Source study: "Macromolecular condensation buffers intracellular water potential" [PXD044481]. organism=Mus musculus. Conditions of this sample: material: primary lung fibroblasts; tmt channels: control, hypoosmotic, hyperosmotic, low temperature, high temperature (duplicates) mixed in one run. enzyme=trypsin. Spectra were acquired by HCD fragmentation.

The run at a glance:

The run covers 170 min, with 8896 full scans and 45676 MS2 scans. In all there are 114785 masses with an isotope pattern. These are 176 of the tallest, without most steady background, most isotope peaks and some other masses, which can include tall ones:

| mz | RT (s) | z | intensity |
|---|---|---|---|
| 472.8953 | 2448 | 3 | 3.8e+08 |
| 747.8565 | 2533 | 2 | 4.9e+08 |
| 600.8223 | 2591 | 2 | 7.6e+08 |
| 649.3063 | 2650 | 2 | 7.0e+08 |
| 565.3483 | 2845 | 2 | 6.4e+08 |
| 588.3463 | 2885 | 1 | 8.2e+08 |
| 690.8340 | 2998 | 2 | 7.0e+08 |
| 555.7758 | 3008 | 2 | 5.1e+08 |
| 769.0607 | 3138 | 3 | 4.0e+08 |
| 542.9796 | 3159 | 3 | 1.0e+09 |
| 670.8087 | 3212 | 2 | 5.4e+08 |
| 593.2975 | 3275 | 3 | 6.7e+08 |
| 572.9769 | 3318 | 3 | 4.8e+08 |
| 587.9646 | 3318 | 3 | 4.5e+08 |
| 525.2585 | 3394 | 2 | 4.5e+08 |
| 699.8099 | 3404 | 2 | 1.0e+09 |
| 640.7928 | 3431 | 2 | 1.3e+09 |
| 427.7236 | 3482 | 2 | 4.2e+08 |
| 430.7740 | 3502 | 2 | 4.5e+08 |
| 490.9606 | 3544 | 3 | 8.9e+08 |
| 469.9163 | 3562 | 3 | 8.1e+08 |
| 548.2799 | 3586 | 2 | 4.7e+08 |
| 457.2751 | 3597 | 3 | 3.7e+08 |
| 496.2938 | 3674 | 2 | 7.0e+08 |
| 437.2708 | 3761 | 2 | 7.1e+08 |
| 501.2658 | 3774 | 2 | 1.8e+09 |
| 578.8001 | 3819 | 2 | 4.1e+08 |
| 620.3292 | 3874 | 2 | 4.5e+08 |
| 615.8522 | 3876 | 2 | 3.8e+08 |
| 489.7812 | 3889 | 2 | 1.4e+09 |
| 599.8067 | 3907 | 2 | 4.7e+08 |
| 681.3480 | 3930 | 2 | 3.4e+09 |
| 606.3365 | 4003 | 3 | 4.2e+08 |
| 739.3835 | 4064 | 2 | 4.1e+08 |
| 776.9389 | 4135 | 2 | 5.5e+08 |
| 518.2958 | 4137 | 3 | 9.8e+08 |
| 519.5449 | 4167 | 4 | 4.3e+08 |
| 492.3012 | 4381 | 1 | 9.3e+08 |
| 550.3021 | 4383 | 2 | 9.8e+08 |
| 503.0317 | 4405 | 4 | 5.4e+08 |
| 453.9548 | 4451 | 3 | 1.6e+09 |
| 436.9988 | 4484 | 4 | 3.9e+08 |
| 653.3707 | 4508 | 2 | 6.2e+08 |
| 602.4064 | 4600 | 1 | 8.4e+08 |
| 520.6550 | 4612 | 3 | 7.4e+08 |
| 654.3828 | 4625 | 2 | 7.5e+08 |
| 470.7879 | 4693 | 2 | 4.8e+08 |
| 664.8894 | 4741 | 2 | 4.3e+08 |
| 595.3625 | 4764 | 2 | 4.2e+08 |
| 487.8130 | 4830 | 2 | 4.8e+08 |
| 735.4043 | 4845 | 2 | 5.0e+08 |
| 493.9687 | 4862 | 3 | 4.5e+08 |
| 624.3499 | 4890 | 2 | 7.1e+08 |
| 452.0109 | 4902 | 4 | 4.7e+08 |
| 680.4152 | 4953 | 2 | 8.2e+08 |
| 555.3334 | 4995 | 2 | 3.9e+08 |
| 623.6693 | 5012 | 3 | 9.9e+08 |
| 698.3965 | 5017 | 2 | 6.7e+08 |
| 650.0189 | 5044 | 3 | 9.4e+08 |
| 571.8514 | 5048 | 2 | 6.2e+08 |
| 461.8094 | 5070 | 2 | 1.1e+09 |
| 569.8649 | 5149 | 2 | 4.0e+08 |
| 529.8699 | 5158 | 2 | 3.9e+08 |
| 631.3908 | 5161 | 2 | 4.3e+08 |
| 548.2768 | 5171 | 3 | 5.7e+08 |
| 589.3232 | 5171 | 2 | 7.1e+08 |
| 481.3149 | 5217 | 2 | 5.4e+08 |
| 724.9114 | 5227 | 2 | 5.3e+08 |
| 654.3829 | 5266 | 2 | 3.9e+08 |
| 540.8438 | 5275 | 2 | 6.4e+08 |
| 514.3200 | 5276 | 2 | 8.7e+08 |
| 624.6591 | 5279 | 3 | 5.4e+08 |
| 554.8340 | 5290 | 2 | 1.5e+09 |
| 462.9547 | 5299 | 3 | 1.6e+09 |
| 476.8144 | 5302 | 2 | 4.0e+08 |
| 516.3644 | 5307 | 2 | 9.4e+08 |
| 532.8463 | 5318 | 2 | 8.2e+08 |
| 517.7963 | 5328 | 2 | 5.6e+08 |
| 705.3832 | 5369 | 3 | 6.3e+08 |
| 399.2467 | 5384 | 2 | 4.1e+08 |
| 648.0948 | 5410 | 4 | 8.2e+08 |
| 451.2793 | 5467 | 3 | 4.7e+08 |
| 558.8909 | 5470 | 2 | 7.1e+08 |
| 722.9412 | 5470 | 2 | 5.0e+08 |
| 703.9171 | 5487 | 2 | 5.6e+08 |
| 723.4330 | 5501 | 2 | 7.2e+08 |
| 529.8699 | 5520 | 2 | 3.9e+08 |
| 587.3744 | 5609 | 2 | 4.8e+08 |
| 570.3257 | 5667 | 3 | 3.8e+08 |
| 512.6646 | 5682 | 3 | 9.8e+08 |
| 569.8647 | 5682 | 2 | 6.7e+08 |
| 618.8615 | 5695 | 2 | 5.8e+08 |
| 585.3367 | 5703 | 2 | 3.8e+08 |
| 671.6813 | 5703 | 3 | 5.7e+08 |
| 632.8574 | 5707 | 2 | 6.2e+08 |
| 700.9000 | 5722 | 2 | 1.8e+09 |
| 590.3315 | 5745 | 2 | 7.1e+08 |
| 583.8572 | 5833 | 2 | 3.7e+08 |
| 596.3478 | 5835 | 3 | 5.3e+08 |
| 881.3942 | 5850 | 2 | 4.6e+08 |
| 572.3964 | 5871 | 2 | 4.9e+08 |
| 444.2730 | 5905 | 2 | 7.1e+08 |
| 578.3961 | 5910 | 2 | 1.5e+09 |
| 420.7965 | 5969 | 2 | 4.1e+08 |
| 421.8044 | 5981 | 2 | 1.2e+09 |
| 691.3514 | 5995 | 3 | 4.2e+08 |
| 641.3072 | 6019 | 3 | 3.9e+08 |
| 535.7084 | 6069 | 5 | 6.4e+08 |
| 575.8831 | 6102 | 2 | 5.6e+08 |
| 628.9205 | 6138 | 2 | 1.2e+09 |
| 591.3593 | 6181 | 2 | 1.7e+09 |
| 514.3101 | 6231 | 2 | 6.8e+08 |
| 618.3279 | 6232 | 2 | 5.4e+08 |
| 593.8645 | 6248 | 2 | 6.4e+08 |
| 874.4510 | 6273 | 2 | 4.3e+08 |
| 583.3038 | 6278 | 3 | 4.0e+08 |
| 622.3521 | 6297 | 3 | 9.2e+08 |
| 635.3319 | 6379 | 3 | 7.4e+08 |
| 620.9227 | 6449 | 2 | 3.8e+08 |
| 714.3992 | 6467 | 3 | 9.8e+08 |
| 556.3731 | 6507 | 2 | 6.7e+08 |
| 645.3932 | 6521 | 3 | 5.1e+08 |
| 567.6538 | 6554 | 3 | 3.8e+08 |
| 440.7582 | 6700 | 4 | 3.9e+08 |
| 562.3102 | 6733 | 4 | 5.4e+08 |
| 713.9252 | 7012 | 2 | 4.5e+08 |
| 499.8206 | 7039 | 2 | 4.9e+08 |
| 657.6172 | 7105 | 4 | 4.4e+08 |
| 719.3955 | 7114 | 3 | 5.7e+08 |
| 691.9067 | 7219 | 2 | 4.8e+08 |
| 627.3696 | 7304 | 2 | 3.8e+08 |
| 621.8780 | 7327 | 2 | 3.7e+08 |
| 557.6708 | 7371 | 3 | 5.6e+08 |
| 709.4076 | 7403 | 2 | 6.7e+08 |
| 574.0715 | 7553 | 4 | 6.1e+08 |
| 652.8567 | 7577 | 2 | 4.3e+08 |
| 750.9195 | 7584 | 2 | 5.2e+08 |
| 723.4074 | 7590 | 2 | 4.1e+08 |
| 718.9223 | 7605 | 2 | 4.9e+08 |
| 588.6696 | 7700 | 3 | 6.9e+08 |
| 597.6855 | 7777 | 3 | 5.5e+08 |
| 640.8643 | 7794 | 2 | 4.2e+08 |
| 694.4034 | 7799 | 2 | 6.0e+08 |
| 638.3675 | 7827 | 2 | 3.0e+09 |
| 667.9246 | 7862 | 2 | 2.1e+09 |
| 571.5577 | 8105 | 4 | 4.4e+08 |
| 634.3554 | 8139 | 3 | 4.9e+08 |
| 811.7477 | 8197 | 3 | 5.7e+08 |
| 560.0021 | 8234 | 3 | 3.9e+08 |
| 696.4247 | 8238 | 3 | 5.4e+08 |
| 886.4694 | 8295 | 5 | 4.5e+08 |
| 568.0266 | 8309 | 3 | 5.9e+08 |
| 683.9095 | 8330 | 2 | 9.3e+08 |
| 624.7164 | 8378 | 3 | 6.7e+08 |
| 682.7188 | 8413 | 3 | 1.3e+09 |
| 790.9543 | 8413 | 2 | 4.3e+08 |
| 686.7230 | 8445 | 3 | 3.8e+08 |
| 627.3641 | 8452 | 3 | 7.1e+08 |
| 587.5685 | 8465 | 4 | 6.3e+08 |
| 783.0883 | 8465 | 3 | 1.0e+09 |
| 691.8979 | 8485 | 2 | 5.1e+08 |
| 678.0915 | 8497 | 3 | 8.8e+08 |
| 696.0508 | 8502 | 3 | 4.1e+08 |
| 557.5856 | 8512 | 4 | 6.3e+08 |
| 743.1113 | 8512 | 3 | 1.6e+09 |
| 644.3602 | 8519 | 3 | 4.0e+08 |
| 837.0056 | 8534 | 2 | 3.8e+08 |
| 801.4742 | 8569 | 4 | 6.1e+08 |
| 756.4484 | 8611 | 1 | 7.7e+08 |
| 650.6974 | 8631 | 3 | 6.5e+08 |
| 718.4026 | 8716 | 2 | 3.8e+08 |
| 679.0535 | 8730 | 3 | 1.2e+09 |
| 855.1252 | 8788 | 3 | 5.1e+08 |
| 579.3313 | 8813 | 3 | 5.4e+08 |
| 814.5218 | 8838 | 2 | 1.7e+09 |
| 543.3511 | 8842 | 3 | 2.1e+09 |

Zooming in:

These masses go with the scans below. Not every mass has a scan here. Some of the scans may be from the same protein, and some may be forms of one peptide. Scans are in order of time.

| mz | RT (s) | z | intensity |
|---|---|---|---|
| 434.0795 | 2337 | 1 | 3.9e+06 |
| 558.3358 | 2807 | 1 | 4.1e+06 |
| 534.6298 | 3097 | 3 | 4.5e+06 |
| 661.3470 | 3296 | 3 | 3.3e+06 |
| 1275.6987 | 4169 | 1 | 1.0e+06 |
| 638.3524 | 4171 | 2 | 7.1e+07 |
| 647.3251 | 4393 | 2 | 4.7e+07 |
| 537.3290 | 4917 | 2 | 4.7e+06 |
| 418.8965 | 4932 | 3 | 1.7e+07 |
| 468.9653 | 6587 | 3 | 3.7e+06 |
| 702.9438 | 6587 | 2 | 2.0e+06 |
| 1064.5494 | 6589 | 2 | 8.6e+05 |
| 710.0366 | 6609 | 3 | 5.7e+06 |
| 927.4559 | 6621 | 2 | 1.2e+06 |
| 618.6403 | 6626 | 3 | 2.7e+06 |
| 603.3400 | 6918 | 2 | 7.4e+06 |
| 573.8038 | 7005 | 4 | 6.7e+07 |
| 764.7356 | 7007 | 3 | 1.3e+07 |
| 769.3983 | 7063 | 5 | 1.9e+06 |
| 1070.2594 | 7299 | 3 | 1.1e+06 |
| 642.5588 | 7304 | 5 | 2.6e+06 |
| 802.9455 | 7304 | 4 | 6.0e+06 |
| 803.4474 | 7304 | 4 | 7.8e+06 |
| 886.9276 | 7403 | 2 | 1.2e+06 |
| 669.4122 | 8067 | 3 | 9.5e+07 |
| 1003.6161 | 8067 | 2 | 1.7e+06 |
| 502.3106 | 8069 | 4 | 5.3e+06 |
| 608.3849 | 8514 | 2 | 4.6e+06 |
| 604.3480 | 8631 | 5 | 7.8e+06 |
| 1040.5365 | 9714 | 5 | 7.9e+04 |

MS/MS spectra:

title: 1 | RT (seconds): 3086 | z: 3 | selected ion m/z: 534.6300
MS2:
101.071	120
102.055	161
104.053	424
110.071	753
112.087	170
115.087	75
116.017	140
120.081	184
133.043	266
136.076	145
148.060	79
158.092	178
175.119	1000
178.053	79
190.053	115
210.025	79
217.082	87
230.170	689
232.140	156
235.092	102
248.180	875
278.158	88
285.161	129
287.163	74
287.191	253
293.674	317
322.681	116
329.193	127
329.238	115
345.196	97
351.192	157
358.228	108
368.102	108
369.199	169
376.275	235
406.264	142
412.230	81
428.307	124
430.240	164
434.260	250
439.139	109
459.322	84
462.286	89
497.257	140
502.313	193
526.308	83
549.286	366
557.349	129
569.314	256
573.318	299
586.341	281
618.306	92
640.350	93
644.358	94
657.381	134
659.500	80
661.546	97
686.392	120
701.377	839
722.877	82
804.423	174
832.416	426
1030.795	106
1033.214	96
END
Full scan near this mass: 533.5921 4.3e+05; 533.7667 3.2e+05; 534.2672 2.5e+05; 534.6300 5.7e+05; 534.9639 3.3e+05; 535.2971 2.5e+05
Annotated peaks: 175.119: y1, 701.377: b6, 230.170: whole tag, 832.416: b7, 104.053: imm M, 293.674: y5^2+, 573.318: b4, 586.341: y5, 569.314: y5-NH3, 287.191: b1, 158.092: y1-NH3, 804.423: a7, 112.087: imm R-NH3, 657.381: y6, 285.161: y5-NH3^2+, 329.193: y6^2+, 101.071: imm Q, 358.228: b2, 644.358: b5, 640.350: y6-NH3, 412.230: internal PGTR
Proposed peptide: [TMT6plex]-GASQAGMLAPGTRR
Estimated confidence: secure
Source protein: Calponin-3 (Cnn3, Q9DAW9)

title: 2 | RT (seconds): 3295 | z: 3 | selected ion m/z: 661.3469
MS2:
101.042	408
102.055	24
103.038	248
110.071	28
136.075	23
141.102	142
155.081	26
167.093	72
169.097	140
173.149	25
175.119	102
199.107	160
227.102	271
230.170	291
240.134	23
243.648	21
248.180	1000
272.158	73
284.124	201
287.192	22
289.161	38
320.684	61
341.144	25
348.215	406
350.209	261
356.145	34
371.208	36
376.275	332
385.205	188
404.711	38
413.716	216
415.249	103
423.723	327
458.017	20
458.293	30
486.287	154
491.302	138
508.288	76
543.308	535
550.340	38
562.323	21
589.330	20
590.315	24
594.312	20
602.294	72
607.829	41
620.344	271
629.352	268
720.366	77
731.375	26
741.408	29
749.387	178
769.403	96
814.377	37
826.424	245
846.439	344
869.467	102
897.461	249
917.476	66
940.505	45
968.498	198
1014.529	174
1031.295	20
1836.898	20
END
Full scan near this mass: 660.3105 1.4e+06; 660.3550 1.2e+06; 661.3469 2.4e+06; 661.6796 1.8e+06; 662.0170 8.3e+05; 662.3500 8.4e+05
Annotated peaks: 543.308: b4, 846.439: y5, 376.275: y1, 423.723: y5^2+, 230.170: whole tag, 620.344: y3, 897.461: b8, 826.424: b7, 284.124: internal GPE, 968.498: b9, 749.387: y4, 1014.529: y7, 486.287: b3, 491.302: y2, 415.249: b2, 869.467: a8, 769.403: b6, 720.366: y12^2+, 917.476: y6, 940.505: a9, 356.145: internal PEE, 458.293: a3, 741.408: a6, 731.375: y4-H2O, 341.144: internal GPEG, 102.055: imm E, 240.134: internal AAP, 287.192: b1
Proposed peptide: [TMT6plex]-GQAGPEGAAPAPEEDK[TMT6plex]
Estimated confidence: secure
Source protein: Hypoxia up-regulated protein 1 (Hyou1, Q9JKR6)

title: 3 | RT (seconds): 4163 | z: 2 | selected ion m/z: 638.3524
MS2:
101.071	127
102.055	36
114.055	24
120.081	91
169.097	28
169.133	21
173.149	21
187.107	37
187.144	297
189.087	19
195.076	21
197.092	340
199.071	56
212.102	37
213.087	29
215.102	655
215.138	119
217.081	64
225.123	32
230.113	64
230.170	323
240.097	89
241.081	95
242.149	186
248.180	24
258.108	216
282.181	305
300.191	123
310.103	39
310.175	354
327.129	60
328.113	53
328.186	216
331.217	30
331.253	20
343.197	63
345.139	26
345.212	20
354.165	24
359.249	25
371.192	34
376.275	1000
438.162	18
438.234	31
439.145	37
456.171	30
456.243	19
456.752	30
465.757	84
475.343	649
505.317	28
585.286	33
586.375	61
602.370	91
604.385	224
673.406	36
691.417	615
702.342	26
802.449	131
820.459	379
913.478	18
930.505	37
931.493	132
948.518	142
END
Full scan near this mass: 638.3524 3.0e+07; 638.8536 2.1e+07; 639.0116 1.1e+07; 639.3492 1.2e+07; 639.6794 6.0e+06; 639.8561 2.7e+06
Annotated peaks: 376.275: y1, 215.102: b2, 475.343: y2, 691.417: y4, 820.459: y5, 310.175: b3-H2O, 197.092: b2-H2O, 230.170: whole tag, 187.144: internal TL-CO, 604.385: y3, 328.186: b3, 258.108: internal QE, 242.149: internal LQ, 948.518: y6, 931.493: y6-NH3, 802.449: y5-H2O, 101.071: imm Q, 300.191: a3, 215.138: internal TL, 240.097: internal QE-H2O, 465.757: y6-H2O^2+, 217.081: internal ES, 230.113: internal QE-CO, 343.197: internal TLQ, 586.375: y3-H2O, 327.129: internal QES-H2O, 199.071: internal ES-H2O, 930.505: y6-H2O, 187.107: a2, 102.055: imm E, 673.406: y4-H2O, 371.192: internal LQE, 585.286: b5, 438.234: b4-H2O, 345.139: internal QES, 359.249: y1-NH3, 114.055: b1, 189.087: internal ES-CO, 456.243: b4
Proposed peptide: [Acetyl]-ATLQESEVK[TMT6plex]
Estimated confidence: secure
Source protein: Lysine--tRNA ligase (Kars1, Q99MN1)

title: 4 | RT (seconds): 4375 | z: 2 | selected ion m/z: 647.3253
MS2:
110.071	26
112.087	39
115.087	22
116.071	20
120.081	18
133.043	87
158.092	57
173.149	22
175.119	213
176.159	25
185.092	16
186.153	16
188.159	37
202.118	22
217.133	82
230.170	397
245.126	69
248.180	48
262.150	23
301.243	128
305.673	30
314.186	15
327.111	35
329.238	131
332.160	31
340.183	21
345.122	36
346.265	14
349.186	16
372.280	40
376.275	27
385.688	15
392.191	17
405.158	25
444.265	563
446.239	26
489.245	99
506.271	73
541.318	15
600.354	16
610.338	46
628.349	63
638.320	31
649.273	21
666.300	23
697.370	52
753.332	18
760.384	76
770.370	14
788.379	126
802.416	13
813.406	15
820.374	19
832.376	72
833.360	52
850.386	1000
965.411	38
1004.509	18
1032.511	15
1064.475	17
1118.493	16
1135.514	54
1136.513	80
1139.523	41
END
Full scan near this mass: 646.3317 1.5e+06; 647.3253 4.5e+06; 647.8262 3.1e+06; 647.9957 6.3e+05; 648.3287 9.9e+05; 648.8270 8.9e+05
Annotated peaks: 850.386: y7, 444.265: b2, 230.170: whole tag, 175.119: y1, 329.238: b1, 301.243: a1, 788.379: b5, 489.245: y4-NH3, 133.043: imm C(cam), 760.384: a5, 506.271: y4, 832.376: y7-H2O, 245.126: y2-NH3, 628.349: b4, 158.092: y1-NH3, 833.360: y7-NH3, 610.338: b4-H2O, 112.087: imm R-NH3, 965.411: y8, 345.122: internal PSC[Carbamidomethyl], 327.111: internal PSC[Carbamidomethyl]-H2O, 638.320: precursor-H2O^2+, 332.160: internal PFS, 405.158: internal C[Carbamidomethyl]PF, 666.300: y5, 262.150: y2, 649.273: y5-NH3, 120.081: imm F, 753.332: y6, 392.191: y3-NH3, 185.092: internal PS, 600.354: a4, 541.318: b3, 770.370: b5-H2O
Proposed peptide: [TMT6plex]-VDPSC[Carbamidomethyl]PFSR
Estimated confidence: secure
Source protein: Protein mono-ADP-ribosyltransferase PARP3 (Parp3, Q3ULW8)

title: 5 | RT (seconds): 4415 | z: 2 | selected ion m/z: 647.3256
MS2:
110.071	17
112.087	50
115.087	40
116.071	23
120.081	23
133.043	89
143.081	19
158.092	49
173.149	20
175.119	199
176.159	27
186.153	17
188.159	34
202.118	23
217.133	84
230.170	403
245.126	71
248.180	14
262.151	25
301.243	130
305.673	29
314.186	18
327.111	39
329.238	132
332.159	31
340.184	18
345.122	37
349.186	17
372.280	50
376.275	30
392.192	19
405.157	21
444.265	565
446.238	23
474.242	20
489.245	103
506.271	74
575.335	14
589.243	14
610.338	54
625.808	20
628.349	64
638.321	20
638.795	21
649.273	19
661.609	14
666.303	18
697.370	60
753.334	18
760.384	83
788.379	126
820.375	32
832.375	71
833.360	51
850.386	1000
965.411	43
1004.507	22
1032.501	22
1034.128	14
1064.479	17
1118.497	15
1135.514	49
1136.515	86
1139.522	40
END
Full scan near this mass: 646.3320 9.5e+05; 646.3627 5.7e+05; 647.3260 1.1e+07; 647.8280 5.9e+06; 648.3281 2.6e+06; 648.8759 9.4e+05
The same precursor as scan 4. Shared peaks include that scan's b5, y1, y2, y4, y5, y6, y7 and y8.
Annotated peaks: 850.386: y7, 444.265: b2, 230.170: whole tag, 175.119: y1, 329.238: b1, 301.243: a1, 788.379: b5, 489.245: y4-NH3, 133.043: imm C(cam), 760.384: a5, 506.271: y4, 245.126: y2-NH3, 832.375: y7-H2O, 628.349: b4, 610.338: b4-H2O, 833.360: y7-NH3, 112.087: imm R-NH3, 158.092: y1-NH3, 965.411: y8, 327.111: internal PSC[Carbamidomethyl]-H2O, 345.122: internal PSC[Carbamidomethyl], 332.159: internal PFS, 262.151: y2, 120.081: imm F, 1004.507: a7, 1032.501: b7, 405.157: internal C[Carbamidomethyl]PF, 638.321: precursor-H2O^2+, 649.273: y5-NH3, 392.192: y3-NH3, 753.334: y6, 666.303: y5, 589.243: internal PSC[Carbamidomethyl]PF
Proposed peptide: [TMT6plex]-VDPSC[Carbamidomethyl]PFSR
Estimated confidence: secure
Source protein: Protein mono-ADP-ribosyltransferase PARP3 (Parp3, Q3ULW8)

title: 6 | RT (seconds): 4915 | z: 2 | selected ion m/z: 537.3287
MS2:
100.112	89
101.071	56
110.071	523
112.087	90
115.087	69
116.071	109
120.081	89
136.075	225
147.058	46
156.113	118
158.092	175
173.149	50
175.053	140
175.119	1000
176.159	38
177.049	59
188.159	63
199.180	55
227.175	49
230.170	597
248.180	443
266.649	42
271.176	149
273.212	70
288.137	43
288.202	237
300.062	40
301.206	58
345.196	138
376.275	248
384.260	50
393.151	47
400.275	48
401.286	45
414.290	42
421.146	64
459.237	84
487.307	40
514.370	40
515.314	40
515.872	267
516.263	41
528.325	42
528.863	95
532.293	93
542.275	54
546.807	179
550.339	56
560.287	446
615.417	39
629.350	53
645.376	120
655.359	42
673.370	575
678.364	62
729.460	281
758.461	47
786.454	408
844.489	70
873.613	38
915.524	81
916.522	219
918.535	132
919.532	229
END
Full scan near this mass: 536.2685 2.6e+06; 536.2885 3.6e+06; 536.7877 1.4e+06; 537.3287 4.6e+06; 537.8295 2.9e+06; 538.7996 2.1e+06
Annotated peaks: 175.119: y1, 230.170: whole tag, 673.370: b4, 560.287: b3, 786.454: b5, 729.460: y6, 288.202: y2, 158.092: y1-NH3, 271.176: y2-NH3, 345.196: b1, 645.376: a4, 532.293: a3, 112.087: imm R-NH3, 459.237: b2, 199.180: internal LL-CO, 542.275: b3-H2O, 384.260: y3-NH3, 227.175: internal LL, 758.461: a5, 401.286: y3, 528.325: precursor-H2O^2+, 655.359: b4-H2O, 514.370: y4, 615.417: y5
Proposed peptide: [TMT6plex]-DNTLLLR
Estimated confidence: secure
Source protein: NGFI-A-binding protein 2 (Nab2, Q61127)

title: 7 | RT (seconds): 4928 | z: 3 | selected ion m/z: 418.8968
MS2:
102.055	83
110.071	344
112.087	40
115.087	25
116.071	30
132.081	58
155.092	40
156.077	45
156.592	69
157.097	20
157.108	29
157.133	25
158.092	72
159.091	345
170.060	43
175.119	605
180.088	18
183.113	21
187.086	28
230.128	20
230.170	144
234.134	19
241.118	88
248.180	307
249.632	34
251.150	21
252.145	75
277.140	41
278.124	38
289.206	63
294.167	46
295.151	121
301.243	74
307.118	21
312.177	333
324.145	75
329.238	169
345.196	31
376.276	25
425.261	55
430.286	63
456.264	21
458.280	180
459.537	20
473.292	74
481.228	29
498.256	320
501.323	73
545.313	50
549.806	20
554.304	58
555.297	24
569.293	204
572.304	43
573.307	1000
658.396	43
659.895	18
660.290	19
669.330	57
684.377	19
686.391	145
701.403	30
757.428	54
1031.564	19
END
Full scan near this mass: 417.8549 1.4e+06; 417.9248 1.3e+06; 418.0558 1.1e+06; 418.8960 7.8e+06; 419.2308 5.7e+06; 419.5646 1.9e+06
Annotated peaks: 573.307: b3, 175.119: y1, 159.091: imm W, 110.071: imm H, 312.177: y2, 498.256: y3, 569.293: y4, 458.280: b2, 329.238: b1, 686.391: b4, 230.170: whole tag, 295.151: y2-NH3, 241.118: y3-NH3^2+, 102.055: imm E, 324.145: internal WH, 301.243: a1, 158.092: y1-NH3, 156.592: y2^2+, 430.286: a2, 757.428: b5, 545.313: a3, 294.167: y2-H2O, 658.396: a4, 112.087: imm R-NH3, 249.632: y3^2+, 481.228: y3-NH3, 157.108: y1-H2O, 555.297: b3-H2O
Proposed peptide: [TMT6plex]-VEDLAWHR
Estimated confidence: secure
Source protein: LIM and cysteine-rich domains protein 1 (Lmcd1, Q8VEE1)

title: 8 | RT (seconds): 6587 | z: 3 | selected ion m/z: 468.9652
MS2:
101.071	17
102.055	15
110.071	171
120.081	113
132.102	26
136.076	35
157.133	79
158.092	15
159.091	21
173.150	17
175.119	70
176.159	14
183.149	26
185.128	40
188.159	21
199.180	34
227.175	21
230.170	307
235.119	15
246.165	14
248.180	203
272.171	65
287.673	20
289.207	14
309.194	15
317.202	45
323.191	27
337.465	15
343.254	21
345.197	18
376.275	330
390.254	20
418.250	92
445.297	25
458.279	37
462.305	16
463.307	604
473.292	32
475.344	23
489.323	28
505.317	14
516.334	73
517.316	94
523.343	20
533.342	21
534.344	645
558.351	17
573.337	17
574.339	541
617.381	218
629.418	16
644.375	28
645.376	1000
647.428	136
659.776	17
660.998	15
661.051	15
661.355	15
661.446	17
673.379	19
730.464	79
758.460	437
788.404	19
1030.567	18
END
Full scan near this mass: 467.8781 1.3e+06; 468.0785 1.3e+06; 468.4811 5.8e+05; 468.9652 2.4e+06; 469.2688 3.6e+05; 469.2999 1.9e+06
Annotated peaks: 645.376: b5, 534.344: y3, 463.307: y2, 574.339: b4, 758.460: b6, 376.275: y1, 230.170: whole tag, 617.381: a5, 647.428: y4, 517.316: b3, 418.250: b2, 157.133: internal AL-CO, 730.464: a6, 516.334: y3-H2O, 317.202: b1, 185.128: internal AL, 199.180: internal LL-CO, 489.323: a3, 445.297: y2-H2O, 227.175: internal LL, 390.254: a2, 629.418: y4-H2O, 289.207: a1
Proposed peptide: [TMT6plex]-STVGALLASK[TMT6plex]
Estimated confidence: secure
Source protein: Probable gluconokinase (Idnk, Q8R0J8)

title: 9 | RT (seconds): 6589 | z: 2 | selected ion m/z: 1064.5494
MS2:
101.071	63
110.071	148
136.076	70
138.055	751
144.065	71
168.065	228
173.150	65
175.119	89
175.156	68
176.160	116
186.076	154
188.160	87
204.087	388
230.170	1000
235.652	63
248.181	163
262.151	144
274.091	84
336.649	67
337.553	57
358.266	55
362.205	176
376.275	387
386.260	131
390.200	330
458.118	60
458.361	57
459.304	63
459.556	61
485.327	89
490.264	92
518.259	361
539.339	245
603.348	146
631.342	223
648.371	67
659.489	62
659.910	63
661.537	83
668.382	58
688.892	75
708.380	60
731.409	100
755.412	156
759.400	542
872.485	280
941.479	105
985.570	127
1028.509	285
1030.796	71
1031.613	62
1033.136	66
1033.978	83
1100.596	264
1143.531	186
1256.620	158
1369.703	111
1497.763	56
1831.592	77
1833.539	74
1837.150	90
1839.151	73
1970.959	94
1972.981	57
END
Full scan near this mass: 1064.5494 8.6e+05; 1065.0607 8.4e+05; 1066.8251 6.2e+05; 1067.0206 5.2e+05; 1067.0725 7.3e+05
Annotated peaks: 230.170: whole tag, 759.400: b4, 376.275: y1, 518.259: b2, 390.200: b1, 1028.509: y7, 872.485: b5, 1100.596: b7, 539.339: y2, 631.342: b3, 1143.531: y8, 362.205: a1, 1256.620: y9, 755.412: y4, 603.348: a3, 985.570: b6, 1369.703: y10, 941.479: y6, 731.409: a4, 490.264: a2, 136.076: imm Y, 101.071: imm Q, 668.382: y3, 1497.763: y11, 358.266: y1-H2O
Proposed peptide: [TMT6plex]-C[Carbamidomethyl]QLQLLDSGESEYK[TMT6plex]
Estimated confidence: secure
Source protein: Protein mono-ADP-ribosyltransferase PARP3 (Parp3, Q3ULW8)

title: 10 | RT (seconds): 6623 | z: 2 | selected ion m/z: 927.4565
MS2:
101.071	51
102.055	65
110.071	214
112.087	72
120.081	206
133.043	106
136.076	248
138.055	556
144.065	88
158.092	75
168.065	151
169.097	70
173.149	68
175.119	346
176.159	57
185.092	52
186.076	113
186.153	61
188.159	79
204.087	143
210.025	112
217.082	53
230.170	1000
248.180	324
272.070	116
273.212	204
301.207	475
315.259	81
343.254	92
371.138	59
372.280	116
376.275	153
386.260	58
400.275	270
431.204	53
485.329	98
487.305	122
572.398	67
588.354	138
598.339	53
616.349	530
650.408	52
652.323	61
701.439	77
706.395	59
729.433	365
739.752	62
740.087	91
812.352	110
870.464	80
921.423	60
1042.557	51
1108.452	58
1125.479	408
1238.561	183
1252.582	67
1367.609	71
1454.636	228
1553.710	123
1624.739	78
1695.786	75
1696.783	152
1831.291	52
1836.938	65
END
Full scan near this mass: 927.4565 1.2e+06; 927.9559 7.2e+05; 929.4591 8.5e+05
Annotated peaks: 230.170: whole tag, 616.349: b4, 301.207: b1, 1125.479: y9, 729.433: b5, 175.119: y1, 400.275: b2, 1454.636: y12, 120.081: imm F, 273.212: a1, 1238.561: y10, 588.354: a4, 1553.710: y13, 487.305: b3, 372.280: a2, 812.352: y6, 133.043: imm C(cam), 701.439: a5, 158.092: y1-NH3, 112.087: imm R-NH3, 1367.609: y11, 102.055: imm E, 652.323: y5, 1108.452: y9-NH3, 217.082: internal SE, 598.339: b4-H2O, 431.204: y3-NH3, 185.092: internal PS, 1042.557: b8
Proposed peptide: [TMT6plex]-AVSELPSEC[Carbamidomethyl]GFC[Carbamidomethyl]LR
Estimated confidence: secure
Source protein: Zinc finger TRAF-type-containing protein 1 (Zftraf1, P0DW87)

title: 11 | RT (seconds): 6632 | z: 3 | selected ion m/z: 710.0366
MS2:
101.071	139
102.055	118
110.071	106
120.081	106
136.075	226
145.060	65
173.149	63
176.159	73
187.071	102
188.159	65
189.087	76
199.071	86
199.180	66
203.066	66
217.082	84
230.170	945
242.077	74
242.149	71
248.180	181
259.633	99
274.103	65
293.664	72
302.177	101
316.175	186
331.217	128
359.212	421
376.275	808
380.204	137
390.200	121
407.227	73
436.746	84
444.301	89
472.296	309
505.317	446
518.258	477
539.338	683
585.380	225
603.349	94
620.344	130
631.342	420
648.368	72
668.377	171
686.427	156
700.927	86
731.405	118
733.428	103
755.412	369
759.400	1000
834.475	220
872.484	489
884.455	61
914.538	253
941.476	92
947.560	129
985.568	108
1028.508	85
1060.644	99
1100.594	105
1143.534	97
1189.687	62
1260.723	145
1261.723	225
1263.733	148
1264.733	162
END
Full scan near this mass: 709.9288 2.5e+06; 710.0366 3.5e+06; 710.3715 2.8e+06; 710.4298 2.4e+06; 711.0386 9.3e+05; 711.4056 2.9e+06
Same neutral mass as scan 9, at another charge. The peaks in common include that scan's b7, y1, y2, y3, y4, y6, y7 and y8.
Annotated peaks: 759.400: b4, 230.170: whole tag, 376.275: y1, 539.338: y2, 872.484: b5, 518.258: b2, 631.342: b3, 755.412: y4, 136.075: imm Y, 668.377: y3, 101.071: imm Q, 390.200: b1, 102.055: imm E, 731.405: a4, 985.568: b6, 1100.594: b7, 187.071: internal GE, 1143.534: y8, 603.349: a3, 941.476: y6, 199.071: internal ES-H2O, 1028.508: y7, 217.082: internal ES, 189.087: internal ES-CO, 242.149: internal QL, 203.066: internal DS, 145.060: internal SG, 274.103: internal SGE, 884.455: y5
Proposed peptide: [TMT6plex]-C[Carbamidomethyl]QLQLLDSGESEYK[TMT6plex]
Estimated confidence: secure
Source protein: Protein mono-ADP-ribosyltransferase PARP3 (Parp3, Q3ULW8)
Likely also present: [TMT6plex]-ELLTLDEK[TMT6plex] [z=2] - 472.296: b2, 505.317: y2, 585.380: b3, 620.344: y3, 686.427: b4, 733.428: y4, 834.475: y5, 914.538: b6, 947.560: y6, 1060.644: y7

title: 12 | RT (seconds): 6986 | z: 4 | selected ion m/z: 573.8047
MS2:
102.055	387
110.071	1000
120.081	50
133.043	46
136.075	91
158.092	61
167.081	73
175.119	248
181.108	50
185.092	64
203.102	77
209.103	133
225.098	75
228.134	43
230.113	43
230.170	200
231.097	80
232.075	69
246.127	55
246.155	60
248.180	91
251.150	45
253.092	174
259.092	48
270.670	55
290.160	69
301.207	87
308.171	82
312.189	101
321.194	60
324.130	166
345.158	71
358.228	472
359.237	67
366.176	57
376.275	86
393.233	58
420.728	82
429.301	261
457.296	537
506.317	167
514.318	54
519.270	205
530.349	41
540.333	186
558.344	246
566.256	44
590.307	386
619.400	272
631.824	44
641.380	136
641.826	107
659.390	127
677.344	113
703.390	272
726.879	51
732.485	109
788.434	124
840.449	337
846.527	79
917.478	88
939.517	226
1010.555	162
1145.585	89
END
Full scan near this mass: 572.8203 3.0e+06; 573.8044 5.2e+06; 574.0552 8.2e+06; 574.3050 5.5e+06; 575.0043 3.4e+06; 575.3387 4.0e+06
Annotated peaks: 110.071: imm H, 457.296: b3, 358.228: b2, 102.055: imm E, 590.307: y5, 840.449: y7, 703.390: y6, 429.301: a3, 175.119: y1, 558.344: b4, 939.517: y8, 519.270: y4, 230.170: whole tag, 540.333: b4-H2O, 253.092: internal DH, 324.130: internal DHA, 1010.555: y9, 641.380: b5-H2O, 209.103: internal HA, 659.390: b5, 788.434: b6, 677.344: b11^2+, 641.826: b10^2+, 1145.585: b9, 917.478: b7, 301.207: b1, 420.728: y7^2+, 308.171: internal HAV, 231.097: internal TE, 203.102: internal TT, 225.098: internal DH-CO, 345.158: internal LAC[Carbamidomethyl], 232.075: internal AC[Carbamidomethyl], 359.237: y3, 185.092: internal TT-H2O, 158.092: y1-NH3, 246.155: y2, 366.176: internal IDH, 726.879: b12^2+, 181.108: internal HA-CO, 259.092: internal EE, 133.043: imm C(cam), 251.150: internal HL, 631.824: y11^2+, 530.349: a4
Proposed peptide: [TMT6plex]-AGVTTEEIDHAVHLAC[Carbamidomethyl]IAR
Estimated confidence: secure
Source protein: Methionine aminopeptidase 1 (Metap1, Q8BP48)

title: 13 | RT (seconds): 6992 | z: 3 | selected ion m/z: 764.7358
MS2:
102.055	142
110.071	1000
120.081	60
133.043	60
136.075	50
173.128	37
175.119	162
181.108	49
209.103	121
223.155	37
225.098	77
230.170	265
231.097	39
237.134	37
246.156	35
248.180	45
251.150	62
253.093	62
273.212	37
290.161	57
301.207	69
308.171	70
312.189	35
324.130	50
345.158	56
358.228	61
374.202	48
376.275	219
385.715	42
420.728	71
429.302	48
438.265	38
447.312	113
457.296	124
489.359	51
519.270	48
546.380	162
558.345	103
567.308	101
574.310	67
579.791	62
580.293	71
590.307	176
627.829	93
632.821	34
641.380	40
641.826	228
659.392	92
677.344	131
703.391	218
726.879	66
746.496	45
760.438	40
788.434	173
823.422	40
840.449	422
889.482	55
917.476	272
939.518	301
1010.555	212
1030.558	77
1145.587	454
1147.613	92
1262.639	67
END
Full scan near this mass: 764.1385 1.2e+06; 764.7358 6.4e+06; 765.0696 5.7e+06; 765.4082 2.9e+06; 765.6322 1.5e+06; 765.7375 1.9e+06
Same neutral mass as scan 12, at another charge and at about the same time. Shared peaks include that scan's y2, y4, y5, y6, y7, y7^2+, y8 and y9.
Annotated peaks: 110.071: imm H, 1145.587: b9, 840.449: y7, 939.518: y8, 917.476: b7, 230.170: whole tag, 641.826: b10^2+, 703.391: y6, 1010.555: y9, 590.307: y5, 788.434: b6, 175.119: y1, 102.055: imm E, 677.344: b11^2+, 457.296: b3, 209.103: internal HA, 558.345: b4, 659.392: b5, 1147.613: y10, 1030.558: b8, 225.098: internal DH-CO, 420.728: y7^2+, 308.171: internal HAV, 301.207: b1, 574.310: y10^2+, 1262.639: y11, 726.879: b12^2+, 253.093: internal DH, 251.150: internal HL, 358.228: b2, 133.043: imm C(cam), 345.158: internal LAC[Carbamidomethyl], 889.482: a7, 324.130: internal DHA, 181.108: internal HA-CO, 429.302: a3, 519.270: y4, 641.380: b5-H2O, 823.422: y7-NH3, 760.438: a6, 231.097: internal TE, 237.134: internal VH, 273.212: a1, 223.155: internal HL-CO, 246.156: y2, 632.821: b10-H2O^2+
Proposed peptide: [TMT6plex]-AGVTTEEIDHAVHLAC[Carbamidomethyl]IAR
Estimated confidence: secure
Source protein: Methionine aminopeptidase 1 (Metap1, Q8BP48)

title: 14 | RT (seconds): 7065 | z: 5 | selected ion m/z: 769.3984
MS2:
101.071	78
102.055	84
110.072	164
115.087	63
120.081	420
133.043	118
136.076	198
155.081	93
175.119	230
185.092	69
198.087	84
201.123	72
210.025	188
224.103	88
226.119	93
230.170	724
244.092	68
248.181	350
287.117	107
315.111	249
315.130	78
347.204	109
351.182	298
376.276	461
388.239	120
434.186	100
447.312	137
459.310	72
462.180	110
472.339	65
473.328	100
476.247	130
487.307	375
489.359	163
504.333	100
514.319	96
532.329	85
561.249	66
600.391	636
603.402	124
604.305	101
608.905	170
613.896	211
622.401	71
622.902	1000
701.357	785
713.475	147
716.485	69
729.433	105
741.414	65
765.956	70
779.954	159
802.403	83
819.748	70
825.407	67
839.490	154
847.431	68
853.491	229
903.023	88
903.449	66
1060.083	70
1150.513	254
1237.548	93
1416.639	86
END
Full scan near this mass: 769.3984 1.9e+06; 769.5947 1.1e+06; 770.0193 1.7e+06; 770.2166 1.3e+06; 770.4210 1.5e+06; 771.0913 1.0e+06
Annotated peaks: 622.902: b8^2+, 701.357: y6, 230.170: whole tag, 600.391: b4, 120.081: imm F, 487.307: b3, 351.182: y6^2+, 1150.513: y10, 315.111: internal PGC[Carbamidomethyl], 175.119: y1, 853.491: b12^2+, 613.896: b8-H2O^2+, 779.954: b11^2+, 713.475: b5, 476.247: y4, 388.239: b2, 133.043: imm C(cam), 462.180: internal PGC[Carbamidomethyl]F, 347.204: y3, 604.305: y5, 514.319: internal SSK[TMT6plex]-H2O, 155.081: internal PG, 226.119: internal PQ, 1237.548: y11, 903.023: b13^2+, 532.329: internal SSK[TMT6plex], 102.055: imm E, 802.403: y7, 101.071: imm Q, 315.130: internal AGAD, 201.123: internal IS, 459.310: a3, 1060.083: b17^2+, 244.092: internal GAD, 903.449: y8, 561.249: internal PGC[Carbamidomethyl]FV
Proposed peptide: [TMT6plex]-SAVLISSK[TMT6plex]PGC[Carbamidomethyl]FVAGADINM[Oxidation]LSSC[Carbamidomethyl]TTPQEATR
Estimated confidence: secure
Source protein: Trifunctional enzyme subunit alpha, mitochondrial (Hadha, Q8BMS1)

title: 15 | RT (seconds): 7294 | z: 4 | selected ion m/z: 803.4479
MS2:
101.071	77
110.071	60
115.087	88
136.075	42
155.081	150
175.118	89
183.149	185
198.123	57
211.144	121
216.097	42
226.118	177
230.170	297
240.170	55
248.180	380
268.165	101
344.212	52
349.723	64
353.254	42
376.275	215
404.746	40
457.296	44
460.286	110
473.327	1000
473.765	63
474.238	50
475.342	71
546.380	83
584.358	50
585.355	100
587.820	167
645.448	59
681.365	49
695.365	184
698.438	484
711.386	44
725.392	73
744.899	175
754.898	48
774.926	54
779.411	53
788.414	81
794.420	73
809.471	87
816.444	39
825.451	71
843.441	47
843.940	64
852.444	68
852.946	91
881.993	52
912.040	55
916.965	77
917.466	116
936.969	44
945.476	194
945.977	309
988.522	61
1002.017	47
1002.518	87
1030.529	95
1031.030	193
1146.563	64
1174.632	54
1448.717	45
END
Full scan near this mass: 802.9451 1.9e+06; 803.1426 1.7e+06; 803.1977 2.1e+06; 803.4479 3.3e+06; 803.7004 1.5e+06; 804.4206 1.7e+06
Annotated peaks: 473.327: y2, 698.438: y4, 945.977: b13^2+ M+1, 230.170: whole tag, 376.275: y1, 945.476: b13^2+, 1031.030: b15^2+ M+1, 183.149: internal PL-CO, 695.365: b8^2+, 226.118: internal QP, 744.899: b9^2+, 587.820: b6^2+, 155.081: internal GP, 211.144: internal PL, 917.466: b12^2+ M+1, 268.165: internal LGP, 1030.529: b15^2+, 852.946: b11^2+ M+1, 1002.518: b14^2+ M+1, 809.471: y5-NH3, 788.414: b10^2+, 916.965: b12^2+, 101.071: imm Q, 852.444: b11^2+, 349.723: y4^2+, 843.940: b11-H2O^2+ M+1, 473.765: b4^2+, 198.123: internal QP-CO, 1174.632: b6, 779.411: b10-H2O^2+, 584.358: y3-NH3, 474.238: b2, 1002.017: b14^2+, 843.441: b11-H2O^2+, 936.969: b13-NH3^2+, 216.097: internal SQ
Proposed peptide: [TMT6plex]-EDK[TMT6plex]DLDSQVSQEGLGPLLQPQPK[TMT6plex] isolated at M+2
Estimated confidence: secure
Source protein: HCLS1-associated protein X-1 (Hax1, O35387)

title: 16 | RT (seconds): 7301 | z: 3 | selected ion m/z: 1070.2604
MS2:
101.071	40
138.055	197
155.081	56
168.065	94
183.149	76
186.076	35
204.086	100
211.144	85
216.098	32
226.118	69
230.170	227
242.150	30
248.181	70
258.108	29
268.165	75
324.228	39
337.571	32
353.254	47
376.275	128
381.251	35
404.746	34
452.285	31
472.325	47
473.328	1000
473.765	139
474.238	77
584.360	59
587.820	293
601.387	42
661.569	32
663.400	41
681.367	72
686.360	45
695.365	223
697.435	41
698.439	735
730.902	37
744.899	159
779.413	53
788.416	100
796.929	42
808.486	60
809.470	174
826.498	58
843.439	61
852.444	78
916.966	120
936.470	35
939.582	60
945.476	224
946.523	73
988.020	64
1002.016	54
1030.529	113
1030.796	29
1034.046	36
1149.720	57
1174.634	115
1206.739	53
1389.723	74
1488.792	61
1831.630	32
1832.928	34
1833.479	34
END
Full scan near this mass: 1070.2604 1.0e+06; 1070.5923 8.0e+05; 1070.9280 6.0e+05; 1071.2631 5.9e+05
Annotated peaks: 473.328: y2, 698.439: y4, 587.820: b6^2+, 230.170: whole tag, 945.476: b13^2+, 695.365: b8^2+, 809.470: y5-NH3, 744.899: b9^2+, 473.765: b4^2+, 376.275: y1, 916.966: b12^2+, 1174.634: b6, 1030.529: b15^2+, 788.416: b10^2+, 211.144: internal PL, 852.444: b11^2+, 474.238: b2, 183.149: internal PL-CO, 268.165: internal LGP, 1389.723: b8, 946.523: b4, 226.118: internal QP, 1488.792: b9, 843.439: b11-H2O^2+, 939.582: y6, 584.360: y3-NH3, 826.498: y5, 1149.720: y8, 155.081: internal GP, 1002.016: b14^2+, 1206.739: y9, 779.413: b10-H2O^2+, 686.360: b8-H2O^2+, 601.387: y3, 101.071: imm Q, 324.228: internal PLL, 936.470: b13-H2O^2+, 381.251: internal LGPL, 1832.928: b12, 216.098: internal SQ, 452.285: internal PLLQ, 242.150: internal LQ, 258.108: internal QE
Proposed peptide: [TMT6plex]-EDK[TMT6plex]DLDSQVSQEGLGPLLQPQPK[TMT6plex]
Estimated confidence: secure
Source protein: HCLS1-associated protein X-1 (Hax1, O35387)

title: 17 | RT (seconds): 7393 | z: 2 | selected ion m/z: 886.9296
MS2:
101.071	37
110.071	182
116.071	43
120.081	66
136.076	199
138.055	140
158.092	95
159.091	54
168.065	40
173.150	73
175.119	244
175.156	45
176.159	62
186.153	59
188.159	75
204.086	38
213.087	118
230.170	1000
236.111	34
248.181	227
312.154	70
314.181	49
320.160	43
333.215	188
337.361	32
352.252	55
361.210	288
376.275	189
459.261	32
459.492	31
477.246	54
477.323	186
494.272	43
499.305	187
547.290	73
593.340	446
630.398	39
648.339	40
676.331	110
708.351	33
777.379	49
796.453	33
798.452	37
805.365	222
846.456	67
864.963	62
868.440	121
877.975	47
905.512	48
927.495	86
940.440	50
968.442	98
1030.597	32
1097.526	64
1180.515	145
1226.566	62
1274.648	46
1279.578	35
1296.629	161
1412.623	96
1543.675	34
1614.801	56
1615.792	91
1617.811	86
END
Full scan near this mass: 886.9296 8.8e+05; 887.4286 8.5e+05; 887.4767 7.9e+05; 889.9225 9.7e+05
Annotated peaks: 230.170: whole tag, 593.340: y5, 361.210: b1, 175.119: y1, 136.076: imm Y, 333.215: a1, 1180.515: b7, 676.331: b3, 968.442: b5, 158.092: y1-NH3, 547.290: b2, 312.154: internal PDV, 1097.526: y9, 1226.566: y10, 477.246: y4-NH3, 159.091: imm W, 940.440: a5, 314.181: y3-NH3, 494.272: y4, 320.160: internal VYG, 648.339: a3, 1279.578: b8
Proposed peptide: [TMT6plex]-MWEEYPDVYGVR
Estimated confidence: secure
Source protein: Chromodomain-helicase-DNA-binding protein 2 (Chd2, E9PZM4)

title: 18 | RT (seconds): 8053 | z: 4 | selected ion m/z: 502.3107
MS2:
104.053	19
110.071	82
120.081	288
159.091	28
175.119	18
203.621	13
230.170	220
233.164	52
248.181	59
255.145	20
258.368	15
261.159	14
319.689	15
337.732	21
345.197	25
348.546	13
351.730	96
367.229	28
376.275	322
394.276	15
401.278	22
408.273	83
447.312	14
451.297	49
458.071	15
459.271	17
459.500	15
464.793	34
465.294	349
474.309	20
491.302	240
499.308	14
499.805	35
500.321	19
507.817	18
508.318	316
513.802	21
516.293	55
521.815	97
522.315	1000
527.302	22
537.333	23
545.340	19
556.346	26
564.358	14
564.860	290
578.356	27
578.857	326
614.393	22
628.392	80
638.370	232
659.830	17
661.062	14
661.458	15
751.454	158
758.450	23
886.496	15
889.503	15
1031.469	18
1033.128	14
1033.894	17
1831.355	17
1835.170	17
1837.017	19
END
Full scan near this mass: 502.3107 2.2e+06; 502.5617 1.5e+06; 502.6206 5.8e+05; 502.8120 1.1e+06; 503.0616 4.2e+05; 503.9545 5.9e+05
Annotated peaks: 522.315: b5^2+, 465.294: b4^2+, 578.857: b6^2+, 376.275: y1, 120.081: imm F, 491.302: y2, 638.370: y3, 230.170: whole tag, 751.454: y4, 351.730: b2^2+, 408.273: b3^2+, 628.392: b7^2+, 233.164: internal LF-CO, 367.229: y4-H2O^2+, 345.197: b1, 513.802: b5-NH3^2+, 319.689: y3^2+, 261.159: internal LF
Proposed peptide: [TMT6plex]-DK[TMT6plex]LNNLVLFDK[TMT6plex]
Estimated confidence: secure
Source protein: Small ribosomal subunit protein eS25 (Rps25, P62852)

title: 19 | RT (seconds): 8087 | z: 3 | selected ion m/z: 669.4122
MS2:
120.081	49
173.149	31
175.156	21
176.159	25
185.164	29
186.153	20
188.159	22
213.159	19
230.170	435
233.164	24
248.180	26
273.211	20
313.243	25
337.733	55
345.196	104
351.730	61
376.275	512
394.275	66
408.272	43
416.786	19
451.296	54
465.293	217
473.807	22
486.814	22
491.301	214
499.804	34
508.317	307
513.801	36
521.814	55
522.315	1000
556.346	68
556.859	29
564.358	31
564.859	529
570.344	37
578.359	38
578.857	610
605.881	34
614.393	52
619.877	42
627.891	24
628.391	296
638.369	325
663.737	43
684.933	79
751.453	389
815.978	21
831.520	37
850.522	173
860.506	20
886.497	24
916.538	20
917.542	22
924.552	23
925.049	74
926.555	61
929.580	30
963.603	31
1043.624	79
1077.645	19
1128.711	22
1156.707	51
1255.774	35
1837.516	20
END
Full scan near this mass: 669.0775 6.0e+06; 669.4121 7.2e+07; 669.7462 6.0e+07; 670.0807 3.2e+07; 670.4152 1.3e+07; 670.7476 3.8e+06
The same neutral mass as scan 18, in a different charge state. The peaks in common include that scan's b4^2+, b5^2+, b6^2+, b7^2+, y1, y2, y3 and y4.
Annotated peaks: 522.315: b5^2+, 578.857: b6^2+, 376.275: y1, 230.170: whole tag, 751.453: y4, 638.369: y3, 628.391: b7^2+, 465.293: b4^2+, 491.301: y2, 850.522: y5, 345.196: b1, 684.933: b8^2+, 1043.624: b5, 351.730: b2^2+, 1156.707: b6, 120.081: imm F, 408.272: b3^2+, 663.737: precursor-NH3^3+, 619.877: b7-NH3^2+, 570.344: b6-NH3^2+, 831.520: y10^2+, 513.801: b5-NH3^2+, 1255.774: b7, 963.603: y6, 929.580: b4, 185.164: internal LV-CO, 1128.711: a6, 815.978: b10^2+, 213.159: internal LV, 1077.645: y7
Proposed peptide: [TMT6plex]-DK[TMT6plex]LNNLVLFDK[TMT6plex]
Estimated confidence: secure
Source protein: Small ribosomal subunit protein eS25 (Rps25, P62852)

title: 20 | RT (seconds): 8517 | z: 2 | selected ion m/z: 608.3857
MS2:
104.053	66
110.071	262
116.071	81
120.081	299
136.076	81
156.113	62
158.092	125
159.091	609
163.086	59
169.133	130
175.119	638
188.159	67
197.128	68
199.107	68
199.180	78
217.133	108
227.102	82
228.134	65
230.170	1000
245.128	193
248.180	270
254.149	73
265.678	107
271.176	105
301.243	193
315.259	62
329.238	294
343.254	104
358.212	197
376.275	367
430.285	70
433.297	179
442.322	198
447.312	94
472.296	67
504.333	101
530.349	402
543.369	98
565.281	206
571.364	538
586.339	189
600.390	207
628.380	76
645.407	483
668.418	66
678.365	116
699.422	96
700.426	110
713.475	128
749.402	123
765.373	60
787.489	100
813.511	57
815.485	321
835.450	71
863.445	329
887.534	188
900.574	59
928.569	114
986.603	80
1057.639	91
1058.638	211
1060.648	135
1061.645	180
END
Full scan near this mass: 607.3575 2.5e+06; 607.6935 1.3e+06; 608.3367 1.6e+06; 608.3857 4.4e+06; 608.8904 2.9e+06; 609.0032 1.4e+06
Annotated peaks: 230.170: whole tag, 175.119: y1, 571.364: b3, 645.407: y5, 815.485: b5, 120.081: imm F, 329.238: b1, 442.322: b2, 358.212: internal PFL, 301.243: a1, 887.534: y7, 158.092: y1-NH3, 928.569: b6, 271.176: y2-NH3, 787.489: a5, 543.369: a3, 628.380: y5-NH3, 668.418: b4, 900.574: a6
Proposed peptide: [TMT6plex]-VLEPFLLR
Estimated confidence: secure
Source protein: Chromodomain-helicase-DNA-binding protein 2 (Chd2, E9PZM4)
Likely also present: [TMT6plex]-YGDLANWMIPGK[TMT6plex] [z=3] - 376.275: y1, 433.297: y2, 530.349: y3, 565.281: b3, 678.365: b4, 749.402: b5, 863.445: b6

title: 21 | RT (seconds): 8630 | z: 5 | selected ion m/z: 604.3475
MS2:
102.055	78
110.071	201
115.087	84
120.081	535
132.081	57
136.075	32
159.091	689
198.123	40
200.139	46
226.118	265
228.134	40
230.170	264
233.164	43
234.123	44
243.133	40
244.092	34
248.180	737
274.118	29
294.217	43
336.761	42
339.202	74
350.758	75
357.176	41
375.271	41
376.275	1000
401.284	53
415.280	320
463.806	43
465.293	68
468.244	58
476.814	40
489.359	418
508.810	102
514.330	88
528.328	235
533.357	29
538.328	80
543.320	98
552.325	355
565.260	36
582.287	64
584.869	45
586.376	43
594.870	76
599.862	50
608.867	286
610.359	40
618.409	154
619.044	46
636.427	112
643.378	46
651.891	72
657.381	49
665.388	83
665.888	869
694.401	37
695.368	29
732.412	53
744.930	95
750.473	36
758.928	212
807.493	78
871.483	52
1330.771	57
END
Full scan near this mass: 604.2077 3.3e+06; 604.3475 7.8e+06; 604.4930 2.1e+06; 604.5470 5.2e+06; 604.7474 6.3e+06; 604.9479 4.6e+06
Annotated peaks: 376.275: y1, 665.888: b8^2+, 159.091: imm W, 120.081: imm F, 489.359: y2, 552.325: b6^2+, 608.867: b7^2+, 226.118: internal PQ, 230.170: whole tag, 758.928: b9^2+, 636.427: y3, 508.810: b5^2+, 543.320: b6-H2O^2+, 807.493: y5, 102.055: imm E, 339.202: internal PQL, 465.293: b4^2+, 582.287: internal PQLEN, 468.244: internal PQLE, 1330.771: b8, 871.483: b11^2+, 599.862: b7-H2O^2+, 657.381: b8-NH3^2+, 200.139: internal LN-CO, 294.217: b1^2+, 357.176: internal LEN, 228.134: internal LN, 243.133: internal LE, 198.123: internal PQ-CO, 750.473: y4, 244.092: internal NE, 695.368: internal PQLENI
Proposed peptide: [TMT6plex]-K[TMT6plex]VNESSLNWPQLENIGNFIK[TMT6plex]
Estimated confidence: secure
Source protein: Calponin-3 (Cnn3, Q9DAW9)

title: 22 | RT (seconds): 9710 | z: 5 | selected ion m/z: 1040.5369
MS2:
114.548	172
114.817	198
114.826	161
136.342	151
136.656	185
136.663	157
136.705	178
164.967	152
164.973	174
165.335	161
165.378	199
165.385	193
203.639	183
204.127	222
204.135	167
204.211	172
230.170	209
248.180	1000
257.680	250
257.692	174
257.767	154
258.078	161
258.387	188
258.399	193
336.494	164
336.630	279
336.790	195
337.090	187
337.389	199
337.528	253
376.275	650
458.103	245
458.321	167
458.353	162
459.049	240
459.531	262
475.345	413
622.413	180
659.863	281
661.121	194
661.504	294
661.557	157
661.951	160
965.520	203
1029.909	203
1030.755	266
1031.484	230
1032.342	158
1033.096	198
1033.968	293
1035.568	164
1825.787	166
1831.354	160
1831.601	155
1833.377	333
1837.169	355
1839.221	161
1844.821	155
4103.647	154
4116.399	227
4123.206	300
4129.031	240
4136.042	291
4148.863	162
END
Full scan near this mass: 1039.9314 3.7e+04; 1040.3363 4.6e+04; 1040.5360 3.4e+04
Annotated peaks: nothing assigned
Proposed peptide: no confident match

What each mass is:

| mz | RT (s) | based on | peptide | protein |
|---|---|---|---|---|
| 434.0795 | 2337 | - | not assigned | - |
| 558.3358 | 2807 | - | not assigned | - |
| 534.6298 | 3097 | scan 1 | [TMT6plex]-GASQAGMLAPGTRR | Cnn3 |
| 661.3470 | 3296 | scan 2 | [TMT6plex]-GQAGPEGAAPAPEEDK[TMT6plex] | Hyou1 |
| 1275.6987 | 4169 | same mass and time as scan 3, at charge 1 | [Acetyl]-ATLQESEVK[TMT6plex] | Kars1 |
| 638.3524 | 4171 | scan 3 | [Acetyl]-ATLQESEVK[TMT6plex] | Kars1 |
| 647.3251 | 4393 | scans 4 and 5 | [TMT6plex]-VDPSC[Carbamidomethyl]PFSR | Parp3 |
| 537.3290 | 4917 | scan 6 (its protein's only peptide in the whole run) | [TMT6plex]-DNTLLLR | Nab2 (rests on one peptide) |
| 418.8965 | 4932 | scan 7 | [TMT6plex]-VEDLAWHR | Lmcd1 |
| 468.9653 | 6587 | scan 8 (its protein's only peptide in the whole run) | [TMT6plex]-STVGALLASK[TMT6plex] | Idnk (rests on one peptide) |
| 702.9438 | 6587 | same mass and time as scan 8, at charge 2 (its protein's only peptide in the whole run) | [TMT6plex]-STVGALLASK[TMT6plex] | Idnk (rests on one peptide) |
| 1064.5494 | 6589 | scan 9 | [TMT6plex]-C[Carbamidomethyl]QLQLLDSGESEYK[TMT6plex] | Parp3 |
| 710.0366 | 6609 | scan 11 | [TMT6plex]-C[Carbamidomethyl]QLQLLDSGESEYK[TMT6plex] | Parp3 |
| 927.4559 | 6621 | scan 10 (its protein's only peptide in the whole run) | [TMT6plex]-AVSELPSEC[Carbamidomethyl]GFC[Carbamidomethyl]LR | Zftraf1 (rests on one peptide) |
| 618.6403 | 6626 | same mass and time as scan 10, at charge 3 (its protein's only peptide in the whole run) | [TMT6plex]-AVSELPSEC[Carbamidomethyl]GFC[Carbamidomethyl]LR | Zftraf1 (rests on one peptide) |
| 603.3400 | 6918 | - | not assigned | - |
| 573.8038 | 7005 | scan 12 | [TMT6plex]-AGVTTEEIDHAVHLAC[Carbamidomethyl]IAR | Metap1 |
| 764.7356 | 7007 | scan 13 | [TMT6plex]-AGVTTEEIDHAVHLAC[Carbamidomethyl]IAR | Metap1 |
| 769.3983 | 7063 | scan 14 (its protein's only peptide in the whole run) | [TMT6plex]-SAVLISSK[TMT6plex]PGC[Carbamidomethyl]FVAGADINM[Oxidation]LSSC[Carbamidomethyl]TTPQEATR | Hadha (rests on one peptide) |
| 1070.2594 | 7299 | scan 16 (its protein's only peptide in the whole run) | [TMT6plex]-EDK[TMT6plex]DLDSQVSQEGLGPLLQPQPK[TMT6plex] | Hax1 (rests on one peptide) |
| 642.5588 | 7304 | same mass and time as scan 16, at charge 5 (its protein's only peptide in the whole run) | [TMT6plex]-EDK[TMT6plex]DLDSQVSQEGLGPLLQPQPK[TMT6plex] | Hax1 (rests on one peptide) |
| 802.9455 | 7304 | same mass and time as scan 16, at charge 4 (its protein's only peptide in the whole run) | [TMT6plex]-EDK[TMT6plex]DLDSQVSQEGLGPLLQPQPK[TMT6plex] | Hax1 (rests on one peptide) |
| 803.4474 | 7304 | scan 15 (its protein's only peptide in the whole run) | [TMT6plex]-EDK[TMT6plex]DLDSQVSQEGLGPLLQPQPK[TMT6plex] isolated at M+2 | Hax1 (rests on one peptide) |
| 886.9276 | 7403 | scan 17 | [TMT6plex]-MWEEYPDVYGVR | Chd2 |
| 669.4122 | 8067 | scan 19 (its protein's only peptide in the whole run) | [TMT6plex]-DK[TMT6plex]LNNLVLFDK[TMT6plex] | Rps25 (rests on one peptide) |
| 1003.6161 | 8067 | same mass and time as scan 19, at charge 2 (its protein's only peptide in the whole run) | [TMT6plex]-DK[TMT6plex]LNNLVLFDK[TMT6plex] | Rps25 (rests on one peptide) |
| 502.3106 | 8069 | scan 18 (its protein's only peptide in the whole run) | [TMT6plex]-DK[TMT6plex]LNNLVLFDK[TMT6plex] | Rps25 (rests on one peptide) |
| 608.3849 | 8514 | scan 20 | [TMT6plex]-VLEPFLLR | Chd2 |
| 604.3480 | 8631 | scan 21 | [TMT6plex]-K[TMT6plex]VNESSLNWPQLENIGNFIK[TMT6plex] | Cnn3 |
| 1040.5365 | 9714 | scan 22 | not assigned | - |

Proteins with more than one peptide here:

- Scans 1 and 21: 2 peptides of Calponin-3 (Cnn3, Q9DAW9). These scans cover residues 72-91 and 213-226 of its 330 residues.
- Scans 4, 5, 9 and 11: 2 peptides of Protein mono-ADP-ribosyltransferase PARP3 (Parp3, Q3ULW8). These scans cover residues 46-54 and 324-337 of its 533 residues.
- Scans 17 and 20: 2 peptides of Chromodomain-helicase-DNA-binding protein 2 (Chd2, E9PZM4). These scans cover residues 99-110 and 692-699 of its 1827 residues.